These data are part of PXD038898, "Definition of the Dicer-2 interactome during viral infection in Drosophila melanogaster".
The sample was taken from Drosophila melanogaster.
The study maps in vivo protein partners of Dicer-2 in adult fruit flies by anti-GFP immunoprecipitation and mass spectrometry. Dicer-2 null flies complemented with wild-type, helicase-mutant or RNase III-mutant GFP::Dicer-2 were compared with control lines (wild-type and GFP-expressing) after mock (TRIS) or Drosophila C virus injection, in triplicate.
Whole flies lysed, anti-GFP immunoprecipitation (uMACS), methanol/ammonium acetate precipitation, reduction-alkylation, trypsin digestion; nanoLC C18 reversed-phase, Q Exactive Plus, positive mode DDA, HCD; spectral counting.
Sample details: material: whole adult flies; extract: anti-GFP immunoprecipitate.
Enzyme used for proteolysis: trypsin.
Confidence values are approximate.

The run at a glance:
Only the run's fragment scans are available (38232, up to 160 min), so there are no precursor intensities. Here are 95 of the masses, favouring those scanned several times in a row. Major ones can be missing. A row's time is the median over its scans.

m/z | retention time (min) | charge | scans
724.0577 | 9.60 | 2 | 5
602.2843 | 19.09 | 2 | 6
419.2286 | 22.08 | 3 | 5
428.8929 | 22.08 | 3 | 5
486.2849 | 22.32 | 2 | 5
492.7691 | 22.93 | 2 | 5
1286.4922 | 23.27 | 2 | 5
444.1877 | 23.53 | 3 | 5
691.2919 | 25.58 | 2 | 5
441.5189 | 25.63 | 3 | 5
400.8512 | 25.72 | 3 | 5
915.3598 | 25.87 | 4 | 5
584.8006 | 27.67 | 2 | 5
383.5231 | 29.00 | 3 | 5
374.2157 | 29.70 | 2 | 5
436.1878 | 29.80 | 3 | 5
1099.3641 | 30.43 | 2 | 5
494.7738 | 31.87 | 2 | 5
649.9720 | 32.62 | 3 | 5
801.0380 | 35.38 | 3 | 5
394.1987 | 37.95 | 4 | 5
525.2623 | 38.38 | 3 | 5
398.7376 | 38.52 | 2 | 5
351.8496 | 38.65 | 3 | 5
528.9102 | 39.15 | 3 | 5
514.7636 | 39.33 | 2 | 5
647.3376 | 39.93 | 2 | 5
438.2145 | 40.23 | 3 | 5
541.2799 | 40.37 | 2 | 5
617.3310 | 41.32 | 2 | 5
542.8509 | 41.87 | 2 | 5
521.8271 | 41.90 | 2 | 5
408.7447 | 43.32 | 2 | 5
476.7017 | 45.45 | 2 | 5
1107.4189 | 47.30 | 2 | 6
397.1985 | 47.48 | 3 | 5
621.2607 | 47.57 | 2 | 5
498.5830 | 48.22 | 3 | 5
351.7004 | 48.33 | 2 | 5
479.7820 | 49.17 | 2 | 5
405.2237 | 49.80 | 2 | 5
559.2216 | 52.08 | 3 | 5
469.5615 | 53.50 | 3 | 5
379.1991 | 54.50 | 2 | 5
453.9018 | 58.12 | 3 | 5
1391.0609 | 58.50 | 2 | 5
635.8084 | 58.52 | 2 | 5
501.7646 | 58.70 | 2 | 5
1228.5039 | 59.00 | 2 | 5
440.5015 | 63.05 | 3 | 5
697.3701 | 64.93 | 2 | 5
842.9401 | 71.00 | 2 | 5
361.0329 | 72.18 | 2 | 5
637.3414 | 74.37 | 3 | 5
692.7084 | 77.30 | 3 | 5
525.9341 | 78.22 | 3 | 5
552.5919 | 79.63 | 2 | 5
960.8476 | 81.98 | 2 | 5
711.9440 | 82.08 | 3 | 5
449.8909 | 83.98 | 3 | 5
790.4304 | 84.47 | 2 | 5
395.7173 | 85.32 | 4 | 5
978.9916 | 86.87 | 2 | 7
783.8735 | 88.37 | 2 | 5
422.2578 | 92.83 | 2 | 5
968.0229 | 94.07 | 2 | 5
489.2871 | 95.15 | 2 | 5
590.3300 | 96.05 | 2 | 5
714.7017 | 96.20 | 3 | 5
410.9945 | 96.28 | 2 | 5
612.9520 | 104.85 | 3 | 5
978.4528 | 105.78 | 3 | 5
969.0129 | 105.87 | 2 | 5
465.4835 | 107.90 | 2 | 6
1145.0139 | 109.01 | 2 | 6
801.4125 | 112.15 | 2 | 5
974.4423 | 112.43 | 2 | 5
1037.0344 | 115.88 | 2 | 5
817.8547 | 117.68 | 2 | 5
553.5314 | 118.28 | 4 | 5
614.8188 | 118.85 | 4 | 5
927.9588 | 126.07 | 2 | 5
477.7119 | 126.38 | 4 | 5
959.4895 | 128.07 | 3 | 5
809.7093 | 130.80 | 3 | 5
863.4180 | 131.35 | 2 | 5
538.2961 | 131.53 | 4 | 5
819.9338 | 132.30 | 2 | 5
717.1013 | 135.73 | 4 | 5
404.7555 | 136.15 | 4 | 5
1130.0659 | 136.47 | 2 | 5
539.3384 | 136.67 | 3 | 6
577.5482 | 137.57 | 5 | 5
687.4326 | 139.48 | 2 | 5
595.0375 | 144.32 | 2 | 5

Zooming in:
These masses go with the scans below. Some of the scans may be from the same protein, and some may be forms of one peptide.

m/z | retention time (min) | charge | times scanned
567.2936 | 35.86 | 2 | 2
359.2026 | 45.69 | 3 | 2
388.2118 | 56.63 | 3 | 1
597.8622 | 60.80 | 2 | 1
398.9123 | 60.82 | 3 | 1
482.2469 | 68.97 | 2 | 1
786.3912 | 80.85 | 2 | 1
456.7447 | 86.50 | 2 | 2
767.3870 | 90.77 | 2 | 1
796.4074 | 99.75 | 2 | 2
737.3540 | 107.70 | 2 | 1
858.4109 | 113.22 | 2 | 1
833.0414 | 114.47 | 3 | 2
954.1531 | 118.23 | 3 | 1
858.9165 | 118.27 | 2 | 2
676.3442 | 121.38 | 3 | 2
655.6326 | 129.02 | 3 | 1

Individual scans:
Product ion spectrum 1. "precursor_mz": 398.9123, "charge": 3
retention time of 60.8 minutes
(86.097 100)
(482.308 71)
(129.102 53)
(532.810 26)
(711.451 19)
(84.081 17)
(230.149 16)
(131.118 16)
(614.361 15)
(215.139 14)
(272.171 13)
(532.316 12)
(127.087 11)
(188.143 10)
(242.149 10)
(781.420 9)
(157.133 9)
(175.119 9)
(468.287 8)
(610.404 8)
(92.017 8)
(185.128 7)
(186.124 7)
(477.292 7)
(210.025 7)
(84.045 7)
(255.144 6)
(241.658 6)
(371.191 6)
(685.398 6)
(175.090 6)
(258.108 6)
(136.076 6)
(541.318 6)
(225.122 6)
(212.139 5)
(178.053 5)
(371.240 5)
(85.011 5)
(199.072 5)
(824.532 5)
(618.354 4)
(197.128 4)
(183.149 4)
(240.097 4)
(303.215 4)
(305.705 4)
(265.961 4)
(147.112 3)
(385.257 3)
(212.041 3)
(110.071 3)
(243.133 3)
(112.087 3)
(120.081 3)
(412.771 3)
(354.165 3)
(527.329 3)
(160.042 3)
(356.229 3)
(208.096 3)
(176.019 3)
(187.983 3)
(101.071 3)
Candidates:
1) LQEITKPLPR (0.99)
Source protein: Symplekin (Sym, Q8MSU4)
Fragment matches: 84.05 imm. E-H2O, 84.08 imm. K-NH3, 86.10 imm. L/I, 101.07 imm. Q, 112.09 imm. R-NH3, 175.12 y1, 197.13 IT-H2O internal, 212.14 TK-H2O internal, 215.14 IT internal, 225.12 b2-NH3, 230.15 TK internal, 240.10 QE-H2O internal, 241.66 y4²⁺, 242.15 b2, 243.13 EI internal, 255.14 y2-NH3, 258.11 QE internal, 272.17 y2, 305.71 y5²⁺, 354.17 b3-NH3, 356.23 y6²⁺, 371.19 b3, 385.26 y3, 412.77 y7²⁺, 468.29 y8-H2O²⁺, 477.29 y8²⁺, 482.31 y4, 532.32 y9-H2O²⁺, 532.81 y9-NH3²⁺, 541.32 y9²⁺, 610.40 y5, 711.45 y6, 824.53 y7

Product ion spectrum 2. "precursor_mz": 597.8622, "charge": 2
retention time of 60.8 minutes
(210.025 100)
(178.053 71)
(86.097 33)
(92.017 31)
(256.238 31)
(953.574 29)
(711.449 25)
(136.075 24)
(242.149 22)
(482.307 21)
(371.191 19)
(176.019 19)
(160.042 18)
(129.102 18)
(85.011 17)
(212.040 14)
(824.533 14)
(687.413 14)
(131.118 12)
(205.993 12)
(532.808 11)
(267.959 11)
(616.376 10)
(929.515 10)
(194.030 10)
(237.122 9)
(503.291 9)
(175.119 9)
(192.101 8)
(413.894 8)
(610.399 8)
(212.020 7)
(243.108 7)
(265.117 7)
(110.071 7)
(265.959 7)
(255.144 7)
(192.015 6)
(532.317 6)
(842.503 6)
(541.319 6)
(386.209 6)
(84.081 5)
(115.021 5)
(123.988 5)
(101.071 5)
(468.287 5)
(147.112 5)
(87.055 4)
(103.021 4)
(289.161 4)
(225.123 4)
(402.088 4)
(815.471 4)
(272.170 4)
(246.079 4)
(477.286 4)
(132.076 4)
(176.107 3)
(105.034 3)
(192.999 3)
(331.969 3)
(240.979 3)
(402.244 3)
Same neutral mass as scan 1, at another charge and at about the same time. The peaks in common include scan 1's y1, y2, y4, y5, y6, y7, y8²⁺ and y9²⁺.
Candidates:
1) LQEITKPLPR (0.99)
Source protein: Symplekin (Sym, Q8MSU4)
Fragment matches: 84.08 imm. K-NH3, 86.10 imm. L/I, 101.07 imm. Q, 175.12 y1, 225.12 b2-NH3, 242.15 b2, 255.14 y2-NH3, 272.17 y2, 371.19 b3, 468.29 y8-H2O²⁺, 477.29 y8²⁺, 482.31 y4, 532.32 y9-H2O²⁺, 532.81 y9-NH3²⁺, 541.32 y9²⁺, 610.40 y5, 711.45 y6, 824.53 y7, 953.57 y8

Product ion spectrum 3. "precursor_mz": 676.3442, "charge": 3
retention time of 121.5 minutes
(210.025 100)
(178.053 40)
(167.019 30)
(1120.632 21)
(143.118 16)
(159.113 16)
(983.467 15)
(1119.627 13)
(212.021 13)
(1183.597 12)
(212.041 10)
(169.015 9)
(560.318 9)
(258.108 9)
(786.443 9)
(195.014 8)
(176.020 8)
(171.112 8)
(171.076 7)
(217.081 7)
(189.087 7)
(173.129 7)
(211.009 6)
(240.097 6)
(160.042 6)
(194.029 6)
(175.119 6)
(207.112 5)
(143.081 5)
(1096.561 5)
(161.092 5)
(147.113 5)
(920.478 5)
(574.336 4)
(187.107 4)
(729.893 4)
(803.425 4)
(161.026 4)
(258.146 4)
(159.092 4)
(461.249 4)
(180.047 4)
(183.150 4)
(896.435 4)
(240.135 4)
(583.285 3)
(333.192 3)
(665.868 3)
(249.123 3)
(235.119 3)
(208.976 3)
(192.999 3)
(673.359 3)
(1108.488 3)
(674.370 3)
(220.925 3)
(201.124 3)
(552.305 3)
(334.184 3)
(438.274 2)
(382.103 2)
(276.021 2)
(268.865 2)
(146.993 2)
Candidates:
1) STSFEQEVPHVLQGEIAR (0.90)
Source protein: Mediator of RNA polymerase II transcription subunit 15 (MED15, Q9Y149)
Fragment matches: 161.09 a2, 171.08 b2-H2O, 175.12 y1, 189.09 b2, 258.11 b3-H2O, 560.32 y10²⁺, 665.87 y12-NH3²⁺, 673.36 y6, 674.37 y12²⁺, 729.89 y13-NH3²⁺, 786.44 y7, 1119.63 y10

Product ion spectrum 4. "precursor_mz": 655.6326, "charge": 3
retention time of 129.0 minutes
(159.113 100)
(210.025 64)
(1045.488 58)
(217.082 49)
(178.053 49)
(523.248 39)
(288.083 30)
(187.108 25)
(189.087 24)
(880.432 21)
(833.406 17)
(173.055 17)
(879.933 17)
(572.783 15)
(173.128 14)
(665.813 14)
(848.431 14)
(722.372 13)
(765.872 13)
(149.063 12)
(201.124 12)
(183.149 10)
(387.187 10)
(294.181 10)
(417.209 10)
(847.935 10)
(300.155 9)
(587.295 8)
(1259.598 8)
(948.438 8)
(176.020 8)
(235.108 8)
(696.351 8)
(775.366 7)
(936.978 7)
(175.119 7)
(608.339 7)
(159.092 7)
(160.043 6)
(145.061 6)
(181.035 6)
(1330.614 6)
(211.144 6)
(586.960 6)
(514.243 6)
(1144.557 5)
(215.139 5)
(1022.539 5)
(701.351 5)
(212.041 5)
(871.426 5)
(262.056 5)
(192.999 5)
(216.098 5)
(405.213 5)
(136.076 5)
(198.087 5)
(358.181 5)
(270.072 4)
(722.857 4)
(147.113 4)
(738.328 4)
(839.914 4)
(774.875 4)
Candidates:
1) DGDFSLADVPDHC[Carbamidomethyl]TLFR (0.99)
Source protein: Symplekin (Sym, Q8MSU4)
Fragment matches: 145.06 a2, 173.06 b2, 175.12 y1, 270.07 b3-H2O, 288.08 b3, 300.16 LAD internal, 387.19 SLAD internal, 417.21 y6²⁺, 514.24 y8-H2O²⁺, 523.25 y8²⁺, 572.78 y9²⁺, 665.81 y11²⁺, 696.35 y5, 765.87 y13²⁺, 833.41 y6, 948.44 y7, 1045.49 y8, 1144.56 y9, 1330.61 y11

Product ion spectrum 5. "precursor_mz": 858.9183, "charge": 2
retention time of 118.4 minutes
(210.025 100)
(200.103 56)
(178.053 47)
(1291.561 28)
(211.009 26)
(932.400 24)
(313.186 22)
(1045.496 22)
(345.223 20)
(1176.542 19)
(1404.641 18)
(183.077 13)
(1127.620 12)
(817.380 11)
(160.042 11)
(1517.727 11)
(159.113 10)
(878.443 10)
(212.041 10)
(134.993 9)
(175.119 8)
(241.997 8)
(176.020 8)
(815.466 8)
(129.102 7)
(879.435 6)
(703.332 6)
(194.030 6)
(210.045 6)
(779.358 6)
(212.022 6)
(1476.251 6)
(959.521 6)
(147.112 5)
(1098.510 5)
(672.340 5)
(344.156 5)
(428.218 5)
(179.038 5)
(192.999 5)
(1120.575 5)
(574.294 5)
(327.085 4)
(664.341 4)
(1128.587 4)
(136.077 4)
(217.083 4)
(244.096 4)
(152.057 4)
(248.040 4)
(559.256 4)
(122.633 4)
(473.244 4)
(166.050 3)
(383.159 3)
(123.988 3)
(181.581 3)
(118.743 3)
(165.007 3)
Candidates:
1) AQILDMIDNENDGIR (0.99)
Source protein: Symplekin (Sym, Q8MSU4)
Fragment matches: 175.12 y1, 183.08 b2-NH3, 200.10 b2, 313.19 b3, 345.22 y3, 473.24 ILDM internal, 574.29 y5, 672.34 b6, 703.33 y6, 817.38 y7, 932.40 y8, 1045.50 y9, 1176.54 y10, 1291.56 y11, 1404.64 y12, 1517.73 y13

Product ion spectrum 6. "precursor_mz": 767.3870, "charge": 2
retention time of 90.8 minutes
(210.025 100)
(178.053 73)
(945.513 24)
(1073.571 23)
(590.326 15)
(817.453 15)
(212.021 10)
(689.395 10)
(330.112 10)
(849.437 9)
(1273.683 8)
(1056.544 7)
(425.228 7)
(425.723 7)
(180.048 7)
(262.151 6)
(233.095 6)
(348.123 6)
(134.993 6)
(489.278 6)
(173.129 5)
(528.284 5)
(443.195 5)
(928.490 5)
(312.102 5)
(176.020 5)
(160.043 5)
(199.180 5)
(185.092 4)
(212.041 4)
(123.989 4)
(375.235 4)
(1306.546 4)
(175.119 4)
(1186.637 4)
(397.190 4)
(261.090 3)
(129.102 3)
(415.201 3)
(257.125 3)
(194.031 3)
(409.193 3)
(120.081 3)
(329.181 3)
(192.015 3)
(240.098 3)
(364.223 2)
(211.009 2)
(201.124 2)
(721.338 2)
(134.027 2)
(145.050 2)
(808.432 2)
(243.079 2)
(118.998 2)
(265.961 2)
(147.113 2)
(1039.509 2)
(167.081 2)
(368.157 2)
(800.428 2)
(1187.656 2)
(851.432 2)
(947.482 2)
Candidates:
1) EMSIQQQVTNISR (0.99)
Source protein: Symplekin (Sym, Q8MSU4)
Fragment matches: 175.12 y1, 233.10 a2, 243.08 b2-H2O, 261.09 b2, 262.15 y2, 329.18 SIQ internal, 330.11 b3-H2O, 348.12 b3, 375.24 y3, 443.20 b4-H2O, 489.28 y4, 528.28 y9-H2O²⁺, 590.33 y5, 689.40 y6, 800.43 y7-NH3, 817.45 y7, 928.49 y8-NH3, 945.51 y8, 1056.54 y9-NH3, 1073.57 y9, 1273.68 y11

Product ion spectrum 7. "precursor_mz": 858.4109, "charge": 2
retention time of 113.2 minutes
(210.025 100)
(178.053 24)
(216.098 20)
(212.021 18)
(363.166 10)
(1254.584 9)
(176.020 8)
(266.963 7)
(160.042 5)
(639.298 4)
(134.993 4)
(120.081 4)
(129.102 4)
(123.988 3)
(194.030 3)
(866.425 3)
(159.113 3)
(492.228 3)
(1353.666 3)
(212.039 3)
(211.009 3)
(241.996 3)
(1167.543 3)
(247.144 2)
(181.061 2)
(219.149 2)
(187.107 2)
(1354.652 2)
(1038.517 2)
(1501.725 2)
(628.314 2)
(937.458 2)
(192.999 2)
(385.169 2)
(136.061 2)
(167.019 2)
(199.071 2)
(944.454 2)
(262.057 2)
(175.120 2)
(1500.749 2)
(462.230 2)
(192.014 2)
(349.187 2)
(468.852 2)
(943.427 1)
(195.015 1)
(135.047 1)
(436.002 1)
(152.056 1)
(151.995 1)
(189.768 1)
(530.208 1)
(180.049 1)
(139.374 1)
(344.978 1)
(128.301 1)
Candidates:
1) SQFVSETANLFTDEK (0.99)
Source protein: Symplekin (Sym, Q8MSU4)
Fragment matches: 120.08 imm. F, 129.10 y1-H2O, 199.07 b2-NH3, 216.10 b2, 363.17 b3, 462.23 b4, 492.23 y4, 639.30 y5, 866.43 y7, 937.46 y8, 1038.52 y9, 1167.54 y10, 1254.58 y11, 1353.67 y12, 1500.75 y13

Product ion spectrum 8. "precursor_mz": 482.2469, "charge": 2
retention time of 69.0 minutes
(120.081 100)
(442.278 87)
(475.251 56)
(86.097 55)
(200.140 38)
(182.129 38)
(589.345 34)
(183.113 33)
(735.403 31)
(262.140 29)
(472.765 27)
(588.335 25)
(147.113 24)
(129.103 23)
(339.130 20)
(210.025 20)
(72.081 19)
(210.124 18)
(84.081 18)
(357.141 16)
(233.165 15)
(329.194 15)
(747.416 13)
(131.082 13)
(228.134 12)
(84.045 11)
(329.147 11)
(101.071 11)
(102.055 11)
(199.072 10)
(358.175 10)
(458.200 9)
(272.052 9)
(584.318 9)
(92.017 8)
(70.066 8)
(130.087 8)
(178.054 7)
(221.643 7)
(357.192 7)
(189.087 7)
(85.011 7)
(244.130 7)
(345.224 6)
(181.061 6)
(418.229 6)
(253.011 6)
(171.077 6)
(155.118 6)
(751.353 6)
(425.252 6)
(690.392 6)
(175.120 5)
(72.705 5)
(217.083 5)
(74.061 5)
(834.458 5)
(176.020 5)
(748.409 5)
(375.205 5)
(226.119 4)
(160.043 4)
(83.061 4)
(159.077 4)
Candidates:
1) ESGTFPGRI (0.99)
Source protein: Cytochrome c oxidase subunit 6B1 (CG14235-RA, C1C592)
Fragment matches: 70.07 imm. P, 74.06 imm. T, 84.05 imm. E-H2O, 86.10 imm. L/I, 102.06 a1, 120.08 imm. F, 189.09 a2, 199.07 b2-H2O, 217.08 b2, 221.64 y4²⁺, 345.22 y3, 357.14 b4-H2O, 425.25 y4-NH3, 442.28 y4, 589.35 y5, 690.39 y6, 747.42 y7, 834.46 y8

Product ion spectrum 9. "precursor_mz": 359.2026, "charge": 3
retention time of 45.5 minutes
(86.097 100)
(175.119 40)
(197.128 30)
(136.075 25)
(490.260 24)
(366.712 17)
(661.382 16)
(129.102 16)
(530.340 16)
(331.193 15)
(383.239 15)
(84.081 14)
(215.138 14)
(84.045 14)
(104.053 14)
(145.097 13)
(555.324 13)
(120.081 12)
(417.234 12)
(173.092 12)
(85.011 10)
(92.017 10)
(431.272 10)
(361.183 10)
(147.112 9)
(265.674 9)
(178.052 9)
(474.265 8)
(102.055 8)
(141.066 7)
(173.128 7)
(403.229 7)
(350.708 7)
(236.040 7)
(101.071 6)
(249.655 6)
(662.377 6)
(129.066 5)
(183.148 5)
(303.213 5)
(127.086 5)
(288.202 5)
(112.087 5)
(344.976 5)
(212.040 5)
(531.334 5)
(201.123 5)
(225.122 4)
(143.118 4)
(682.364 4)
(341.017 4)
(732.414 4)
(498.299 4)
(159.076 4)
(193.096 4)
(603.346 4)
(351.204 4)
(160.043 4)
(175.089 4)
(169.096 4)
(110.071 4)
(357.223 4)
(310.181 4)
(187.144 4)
Candidates:
1) ELTAMVQKR (0.99)
Source protein: Small ribosomal subunit protein uS3 (RpS3, Q06559)
Fragment matches: 84.05 imm. E-H2O, 84.08 imm. K-NH3, 86.10 imm. L/I, 101.07 imm. Q, 102.06 a1, 104.05 imm. M, 112.09 imm. R-NH3, 145.10 TA-CO internal, 173.09 TA internal, 175.12 y1, 215.14 a2, 225.12 b2-H2O, 265.67 y4²⁺, 303.21 y2, 331.19 y5²⁺, 366.71 y6²⁺, 417.23 y7²⁺, 431.27 y3, 530.34 y4, 661.38 y5, 732.41 y6

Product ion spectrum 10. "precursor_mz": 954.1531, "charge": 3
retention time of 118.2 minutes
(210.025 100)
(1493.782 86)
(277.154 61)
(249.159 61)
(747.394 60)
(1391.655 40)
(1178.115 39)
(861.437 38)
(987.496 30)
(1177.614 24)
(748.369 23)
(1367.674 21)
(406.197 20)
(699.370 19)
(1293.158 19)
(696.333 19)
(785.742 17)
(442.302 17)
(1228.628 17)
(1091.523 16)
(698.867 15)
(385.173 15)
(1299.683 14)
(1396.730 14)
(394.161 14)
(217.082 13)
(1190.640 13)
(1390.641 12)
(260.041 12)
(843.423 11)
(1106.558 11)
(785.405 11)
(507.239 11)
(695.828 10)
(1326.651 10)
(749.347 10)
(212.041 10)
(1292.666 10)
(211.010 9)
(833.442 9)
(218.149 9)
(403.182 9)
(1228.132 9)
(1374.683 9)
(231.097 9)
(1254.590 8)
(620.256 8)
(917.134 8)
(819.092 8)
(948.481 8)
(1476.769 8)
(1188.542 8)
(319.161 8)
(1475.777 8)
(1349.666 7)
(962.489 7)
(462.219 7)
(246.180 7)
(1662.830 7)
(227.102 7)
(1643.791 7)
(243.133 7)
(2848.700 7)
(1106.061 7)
Candidates:
1) IYETPETEYKIPPPSKPLDDLSEAK (0.90)
Source protein: Small ribosomal subunit protein uS3 (RpS3, Q06559)
Fragment matches: 217.08 SE internal, 218.15 y2, 227.10 PE internal, 231.10 ET internal, 249.16 a2, 277.15 b2, 394.16 YET internal, 406.20 b3, 507.24 b4, 620.26 PETEY internal, 698.87 y13²⁺, 699.37 y13²⁺ M+1, 747.39 y14²⁺, 819.09 y22³⁺, 948.48 parent-NH3³⁺, 987.50 y9, 1177.61 y21²⁺, 1178.12 y21²⁺ M+1, 1228.13 y22²⁺, 1228.63 y22²⁺ M+1, 1254.59 b10, 1292.67 y23²⁺, 1293.16 y23²⁺ M+1, 1299.68 y12, 1349.67 b11-H2O, 1367.67 b11, 1396.73 y13, 1475.78 y14-H2O, 1476.77 y14-NH3, 1493.78 y14

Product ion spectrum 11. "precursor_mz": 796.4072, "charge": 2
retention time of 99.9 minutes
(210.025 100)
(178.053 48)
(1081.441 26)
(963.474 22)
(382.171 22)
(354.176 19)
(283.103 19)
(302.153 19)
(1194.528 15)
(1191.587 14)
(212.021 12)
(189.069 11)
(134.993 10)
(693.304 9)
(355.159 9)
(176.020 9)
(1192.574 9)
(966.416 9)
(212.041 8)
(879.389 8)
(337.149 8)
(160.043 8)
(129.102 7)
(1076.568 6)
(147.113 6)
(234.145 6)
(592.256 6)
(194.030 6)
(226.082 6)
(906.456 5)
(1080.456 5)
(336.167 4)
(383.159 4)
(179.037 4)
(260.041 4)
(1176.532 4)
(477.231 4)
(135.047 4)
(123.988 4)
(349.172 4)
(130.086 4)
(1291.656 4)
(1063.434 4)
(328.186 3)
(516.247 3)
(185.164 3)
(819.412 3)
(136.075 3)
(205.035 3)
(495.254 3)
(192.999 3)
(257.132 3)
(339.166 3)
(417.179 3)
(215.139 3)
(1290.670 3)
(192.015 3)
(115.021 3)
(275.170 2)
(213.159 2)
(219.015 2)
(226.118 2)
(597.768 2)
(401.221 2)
Candidates:
1) GMLVDLGSSTNEIQK (0.99)
Source protein: Symplekin (Sym, Q8MSU4)
Fragment matches: 129.10 y1-H2O, 130.09 y1-NH3, 147.11 y1, 189.07 b2, 275.17 y2, 302.15 b3, 401.22 b4, 516.25 b5, 819.41 y7, 906.46 y8, 963.47 y9, 1076.57 y10, 1191.59 y11

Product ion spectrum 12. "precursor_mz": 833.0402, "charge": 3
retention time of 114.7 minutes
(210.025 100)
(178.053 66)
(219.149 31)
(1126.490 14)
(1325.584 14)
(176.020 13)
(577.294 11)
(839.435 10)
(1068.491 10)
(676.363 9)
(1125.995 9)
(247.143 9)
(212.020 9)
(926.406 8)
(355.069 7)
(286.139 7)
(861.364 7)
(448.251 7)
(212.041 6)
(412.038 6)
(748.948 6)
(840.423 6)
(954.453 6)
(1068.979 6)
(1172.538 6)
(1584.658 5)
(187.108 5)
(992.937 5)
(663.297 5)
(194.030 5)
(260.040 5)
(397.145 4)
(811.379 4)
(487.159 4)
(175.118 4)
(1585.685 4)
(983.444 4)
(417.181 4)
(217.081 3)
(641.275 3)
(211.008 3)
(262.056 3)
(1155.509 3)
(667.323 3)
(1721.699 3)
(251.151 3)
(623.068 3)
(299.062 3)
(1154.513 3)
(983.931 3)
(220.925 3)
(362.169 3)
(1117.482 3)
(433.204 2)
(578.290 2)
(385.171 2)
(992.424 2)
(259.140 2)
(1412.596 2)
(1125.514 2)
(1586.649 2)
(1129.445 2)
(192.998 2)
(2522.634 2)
Candidates:
1) FVDGLMIHSGDPC[Carbamidomethyl]NDYVETATR (0.99)
Source protein: Small ribosomal subunit protein uS3 (RpS3, Q06559)
Fragment matches: 175.12 y1, 219.15 a2, 247.14 b2, 259.14 y2-NH3, 286.14 DGL internal, 362.17 b3, 397.15 HSGD internal, 417.18 DGLM internal, 448.25 y4, 487.16 DPC[Carbamidomethyl]N internal, 577.29 y5, 663.30 y11²⁺, 676.36 y6, 839.44 y7, 861.36 y15²⁺, 954.45 y8, 983.44 y17²⁺, 1068.49 y9, 1117.48 y20-NH3²⁺, 1126.00 y20²⁺, 1126.49 y20²⁺ M+1, 1154.51 b11-H2O, 1155.51 b11-H2O M+1, 1172.54 b11, 1325.58 y11, 1584.66 y14, 1721.70 y15

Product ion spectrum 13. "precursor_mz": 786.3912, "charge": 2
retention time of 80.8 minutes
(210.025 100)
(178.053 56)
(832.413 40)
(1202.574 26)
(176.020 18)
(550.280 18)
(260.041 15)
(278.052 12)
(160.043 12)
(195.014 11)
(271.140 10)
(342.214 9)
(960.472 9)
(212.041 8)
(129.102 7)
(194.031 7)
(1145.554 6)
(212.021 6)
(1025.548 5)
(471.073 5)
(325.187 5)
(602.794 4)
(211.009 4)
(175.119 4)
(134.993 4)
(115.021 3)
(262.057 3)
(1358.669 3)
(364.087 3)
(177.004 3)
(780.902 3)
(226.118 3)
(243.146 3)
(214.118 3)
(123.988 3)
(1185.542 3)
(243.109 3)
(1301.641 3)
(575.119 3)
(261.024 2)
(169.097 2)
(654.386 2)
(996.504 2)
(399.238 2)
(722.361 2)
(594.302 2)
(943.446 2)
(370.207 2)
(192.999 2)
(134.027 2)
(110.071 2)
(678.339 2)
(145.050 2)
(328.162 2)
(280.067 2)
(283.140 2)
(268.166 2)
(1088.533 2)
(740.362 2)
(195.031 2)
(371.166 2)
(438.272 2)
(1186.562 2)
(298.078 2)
Candidates:
1) GGVGVGGQQPGQPFMR (0.99)
Source protein: Mediator of RNA polymerase II transcription subunit 15 (MED15, Q9Y149)
Fragment matches: 175.12 y1, 214.12 b3, 243.11 GGQ internal, 243.15 a4, 271.14 b4, 283.14 QPG internal, 342.21 a5, 370.21 b5, 371.17 GGQQ internal, 550.28 y4, 594.30 b8-H2O, 678.34 y5, 722.36 b9-H2O, 740.36 b9, 832.41 y7, 943.45 y8-NH3, 960.47 y8, 1088.53 y9, 1145.55 y10, 1185.54 y11-NH3, 1202.57 y11, 1301.64 y12, 1358.67 y13

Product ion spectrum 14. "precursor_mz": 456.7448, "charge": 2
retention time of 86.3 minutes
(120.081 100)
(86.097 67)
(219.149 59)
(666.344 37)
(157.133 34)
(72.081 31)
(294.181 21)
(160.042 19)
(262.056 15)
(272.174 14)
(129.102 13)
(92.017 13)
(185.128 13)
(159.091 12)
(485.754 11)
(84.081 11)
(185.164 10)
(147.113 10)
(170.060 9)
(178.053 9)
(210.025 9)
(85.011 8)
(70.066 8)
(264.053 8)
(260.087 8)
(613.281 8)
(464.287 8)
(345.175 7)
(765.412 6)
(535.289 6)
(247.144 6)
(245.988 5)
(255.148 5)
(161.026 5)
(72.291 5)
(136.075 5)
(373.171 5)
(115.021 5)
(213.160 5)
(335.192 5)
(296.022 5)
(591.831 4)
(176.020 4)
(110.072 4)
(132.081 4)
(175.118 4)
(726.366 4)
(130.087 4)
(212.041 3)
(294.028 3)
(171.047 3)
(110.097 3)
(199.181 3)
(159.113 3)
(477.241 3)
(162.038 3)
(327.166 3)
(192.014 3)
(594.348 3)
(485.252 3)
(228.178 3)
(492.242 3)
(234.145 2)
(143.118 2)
Candidates:
1) FVSDGIFK (0.99)
Source protein: Small ribosomal subunit protein uS3 (RpS3, Q06559)
Fragment matches: 72.08 imm. V, 84.08 imm. K-NH3, 86.10 imm. L/I, 120.08 imm. F, 129.10 y1-H2O, 130.09 y1-NH3, 147.11 y1, 219.15 a2, 247.14 b2, 260.09 SDG internal, 294.18 y2, 373.17 SDGI internal, 464.29 y4, 666.34 y6, 765.41 y7

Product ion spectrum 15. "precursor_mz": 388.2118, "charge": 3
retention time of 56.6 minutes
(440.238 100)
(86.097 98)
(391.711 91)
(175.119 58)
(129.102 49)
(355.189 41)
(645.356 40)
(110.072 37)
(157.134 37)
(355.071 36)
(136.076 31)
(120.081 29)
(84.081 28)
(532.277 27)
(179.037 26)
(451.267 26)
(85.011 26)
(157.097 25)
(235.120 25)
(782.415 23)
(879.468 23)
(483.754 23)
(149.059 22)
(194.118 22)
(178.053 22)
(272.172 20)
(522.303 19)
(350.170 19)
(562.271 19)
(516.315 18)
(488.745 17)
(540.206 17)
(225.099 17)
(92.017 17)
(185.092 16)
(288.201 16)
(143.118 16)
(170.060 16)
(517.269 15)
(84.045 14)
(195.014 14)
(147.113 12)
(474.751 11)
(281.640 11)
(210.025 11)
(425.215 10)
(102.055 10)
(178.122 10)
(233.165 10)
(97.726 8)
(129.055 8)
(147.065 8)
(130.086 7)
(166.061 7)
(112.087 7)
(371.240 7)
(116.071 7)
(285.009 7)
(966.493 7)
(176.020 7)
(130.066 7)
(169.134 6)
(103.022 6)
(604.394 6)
Candidates:
1) VPSPHEELVR (0.99)
Source protein: Symplekin (Sym, Q8MSU4)
Fragment matches: 84.05 imm. E-H2O, 86.10 imm. L/I, 102.06 imm. E, 110.07 imm. H, 112.09 imm. R-NH3, 169.13 a2, 175.12 y1, 355.19 y9³⁺, 391.71 y6²⁺, 440.24 y7²⁺, 474.75 y8-H2O²⁺, 483.75 y8²⁺, 516.32 y4, 532.28 y9²⁺, 645.36 y5, 782.42 y6, 879.47 y7, 966.49 y8

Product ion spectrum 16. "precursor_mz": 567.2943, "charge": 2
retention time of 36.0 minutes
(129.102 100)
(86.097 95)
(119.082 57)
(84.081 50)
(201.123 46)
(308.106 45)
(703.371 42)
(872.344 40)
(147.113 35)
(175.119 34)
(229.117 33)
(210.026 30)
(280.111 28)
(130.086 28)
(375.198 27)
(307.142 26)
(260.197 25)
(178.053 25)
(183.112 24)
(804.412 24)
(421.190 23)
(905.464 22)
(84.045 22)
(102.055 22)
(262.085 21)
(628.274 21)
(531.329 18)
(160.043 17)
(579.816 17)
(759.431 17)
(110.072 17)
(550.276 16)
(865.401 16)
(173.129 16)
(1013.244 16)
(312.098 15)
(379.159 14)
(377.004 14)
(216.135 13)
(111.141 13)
Candidates:
1) LDTTSQINNK (0.99)
Source protein: Mediator of RNA polymerase II transcription subunit 15 (MED15, Q9Y149)
Fragment matches: 84.05 imm. Q-NH3, 84.08 imm. K-NH3, 86.10 imm. L/I, 129.10 y1-H2O, 130.09 y1-NH3, 147.11 y1, 201.12 a2, 229.12 b2, 375.20 y3, 703.37 y6, 804.41 y7, 905.46 y8

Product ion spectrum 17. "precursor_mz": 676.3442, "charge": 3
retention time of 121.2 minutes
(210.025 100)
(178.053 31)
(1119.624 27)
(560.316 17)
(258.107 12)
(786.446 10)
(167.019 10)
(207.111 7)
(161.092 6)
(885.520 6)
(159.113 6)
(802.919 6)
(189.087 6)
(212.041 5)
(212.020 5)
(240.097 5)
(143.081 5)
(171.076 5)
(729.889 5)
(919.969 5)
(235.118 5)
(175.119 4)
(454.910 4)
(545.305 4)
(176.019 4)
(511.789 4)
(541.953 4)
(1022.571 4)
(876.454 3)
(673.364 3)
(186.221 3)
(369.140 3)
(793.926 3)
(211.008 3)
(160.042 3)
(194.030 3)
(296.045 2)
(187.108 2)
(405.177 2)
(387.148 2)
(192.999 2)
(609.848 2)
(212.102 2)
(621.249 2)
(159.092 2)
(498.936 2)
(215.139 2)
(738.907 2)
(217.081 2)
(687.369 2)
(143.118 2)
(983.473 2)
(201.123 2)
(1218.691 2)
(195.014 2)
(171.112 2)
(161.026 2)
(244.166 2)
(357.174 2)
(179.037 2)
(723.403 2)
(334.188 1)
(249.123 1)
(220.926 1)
Same precursor as scan 3 and at about the same time. Recurring here: that scan's b2, y1, y6, y7, y10 and y10²⁺.
Candidates:
1) STSFEQEVPHVLQGEIAR (0.99)
Source protein: Mediator of RNA polymerase II transcription subunit 15 (MED15, Q9Y149)
Fragment matches: 161.09 a2, 171.08 b2-H2O, 175.12 y1, 189.09 b2, 258.11 b3-H2O, 334.19 VPH internal, 357.17 QEV internal, 369.14 EQE-H2O internal, 387.15 EQE internal, 405.18 b4-H2O, 511.79 y9²⁺, 545.31 y5, 560.32 y10²⁺, 609.85 y11²⁺, 673.36 y6, 729.89 y13-NH3²⁺, 786.45 y7, 802.92 y14²⁺, 876.45 y15²⁺, 885.52 y8, 919.97 y16²⁺, 1022.57 y9, 1119.62 y10, 1218.69 y11

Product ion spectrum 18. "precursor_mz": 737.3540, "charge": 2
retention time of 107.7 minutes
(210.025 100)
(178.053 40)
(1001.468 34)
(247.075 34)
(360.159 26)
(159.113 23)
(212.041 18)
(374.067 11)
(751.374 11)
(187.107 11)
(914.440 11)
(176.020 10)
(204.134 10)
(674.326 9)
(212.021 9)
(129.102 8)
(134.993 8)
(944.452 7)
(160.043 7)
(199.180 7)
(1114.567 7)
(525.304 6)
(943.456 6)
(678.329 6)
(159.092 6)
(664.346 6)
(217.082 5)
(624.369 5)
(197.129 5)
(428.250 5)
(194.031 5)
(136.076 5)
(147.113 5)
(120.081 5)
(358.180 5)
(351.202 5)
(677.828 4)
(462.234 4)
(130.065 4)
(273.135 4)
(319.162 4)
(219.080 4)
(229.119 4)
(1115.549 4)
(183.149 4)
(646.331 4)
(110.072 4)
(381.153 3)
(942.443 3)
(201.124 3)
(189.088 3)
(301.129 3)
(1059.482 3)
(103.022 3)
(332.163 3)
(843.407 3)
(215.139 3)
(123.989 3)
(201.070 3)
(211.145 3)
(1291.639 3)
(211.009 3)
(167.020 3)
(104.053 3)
Candidates:
1) MDLISYSGQQFGK (0.99)
Source protein: Mediator of RNA polymerase II transcription subunit 15 (MED15, Q9Y149)
Fragment matches: 104.05 imm. M, 120.08 imm. F, 129.10 y1-H2O, 136.08 imm. Y, 147.11 y1, 187.11 y2-NH3, 204.13 y2, 219.08 a2, 247.08 b2, 332.16 a3, 351.20 y3, 360.16 b3, 462.23 y4-NH3, 664.35 y6, 751.37 y7, 914.44 y8, 1001.47 y9

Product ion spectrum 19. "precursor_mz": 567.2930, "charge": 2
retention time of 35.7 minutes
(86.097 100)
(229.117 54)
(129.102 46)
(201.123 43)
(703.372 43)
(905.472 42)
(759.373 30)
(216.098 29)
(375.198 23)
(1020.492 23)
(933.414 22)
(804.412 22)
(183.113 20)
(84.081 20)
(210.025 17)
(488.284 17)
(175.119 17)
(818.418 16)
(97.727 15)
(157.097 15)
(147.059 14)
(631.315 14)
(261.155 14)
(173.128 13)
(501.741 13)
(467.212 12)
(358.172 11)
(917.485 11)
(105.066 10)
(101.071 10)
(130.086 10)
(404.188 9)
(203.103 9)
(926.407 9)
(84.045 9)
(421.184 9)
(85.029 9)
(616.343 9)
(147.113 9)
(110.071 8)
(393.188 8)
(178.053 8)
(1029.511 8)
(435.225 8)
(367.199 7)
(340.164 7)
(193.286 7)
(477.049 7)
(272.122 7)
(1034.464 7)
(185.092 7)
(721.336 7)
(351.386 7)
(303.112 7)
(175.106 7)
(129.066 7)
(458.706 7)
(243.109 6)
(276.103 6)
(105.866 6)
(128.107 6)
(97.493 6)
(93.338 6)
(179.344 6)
Same precursor as scan 16 and at about the same time. The peaks in common include that scan's b2, y1, y3, y6, y7 and y8.
Candidates:
1) LDTTSQINNK (0.99)
Source protein: Mediator of RNA polymerase II transcription subunit 15 (MED15, Q9Y149)
Fragment matches: 84.05 imm. Q-NH3, 84.08 imm. K-NH3, 86.10 imm. L/I, 101.07 imm. Q, 129.10 y1-H2O, 130.09 y1-NH3, 147.11 y1, 175.11 TT-CO internal, 185.09 TT-H2O internal, 201.12 a2, 203.10 TT internal, 216.10 SQ internal, 229.12 b2, 261.16 y2, 358.17 y3-NH3, 375.20 y3, 488.28 y4, 501.74 y9-H2O²⁺, 616.34 y5, 703.37 y6, 759.37 b7, 804.41 y7, 905.47 y8, 1020.49 y9

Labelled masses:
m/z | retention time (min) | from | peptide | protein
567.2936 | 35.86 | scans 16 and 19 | LDTTSQINNK | MED15
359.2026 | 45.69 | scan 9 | ELTAMVQKR | RpS3
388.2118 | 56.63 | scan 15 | VPSPHEELVR | Sym
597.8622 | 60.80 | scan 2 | LQEITKPLPR | Sym
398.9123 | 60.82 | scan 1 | LQEITKPLPR | Sym
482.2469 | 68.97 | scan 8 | ESGTFPGRI | Cytochrome c oxidase subunit 6B1 (C1C592)
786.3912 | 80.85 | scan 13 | GGVGVGGQQPGQPFMR | MED15
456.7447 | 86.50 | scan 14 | FVSDGIFK | RpS3
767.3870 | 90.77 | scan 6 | EMSIQQQVTNISR | Sym
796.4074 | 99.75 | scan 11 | GMLVDLGSSTNEIQK | Sym
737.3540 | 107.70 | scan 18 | MDLISYSGQQFGK | MED15
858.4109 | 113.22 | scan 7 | SQFVSETANLFTDEK | Sym
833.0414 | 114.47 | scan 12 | FVDGLMIHSGDPC[Carbamidomethyl]NDYVETATR | RpS3
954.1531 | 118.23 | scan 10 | IYETPETEYKIPPPSKPLDDLSEAK | RpS3
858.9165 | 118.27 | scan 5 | AQILDMIDNENDGIR | Sym
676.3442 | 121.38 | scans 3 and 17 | STSFEQEVPHVLQGEIAR | MED15
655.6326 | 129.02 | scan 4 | DGDFSLADVPDHC[Carbamidomethyl]TLFR | Sym

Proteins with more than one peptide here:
- Scans 1, 2, 4, 5, 6, 7, 11 and 15: 7 peptides of Symplekin (Sym, Q8MSU4). These scans cover residues 8-22, 160-174, 199-215, 314-328, 431-443, 533-542 and 866-875 of its 1165 residues.
- Scans 3, 13, 16, 17, 18 and 19: 4 peptides of Mediator of RNA polymerase II transcription subunit 15 (MED15, Q9Y149). These scans cover residues 370-385, 549-561, 614-631 and 640-649 of its 749 residues.
- Scans 9, 10, 12 and 14: 4 peptides of Small ribosomal subunit protein uS3 (RpS3, Q06559). These scans cover residues 13-20, 70-78, 154-175 and 220-244 of its 246 residues.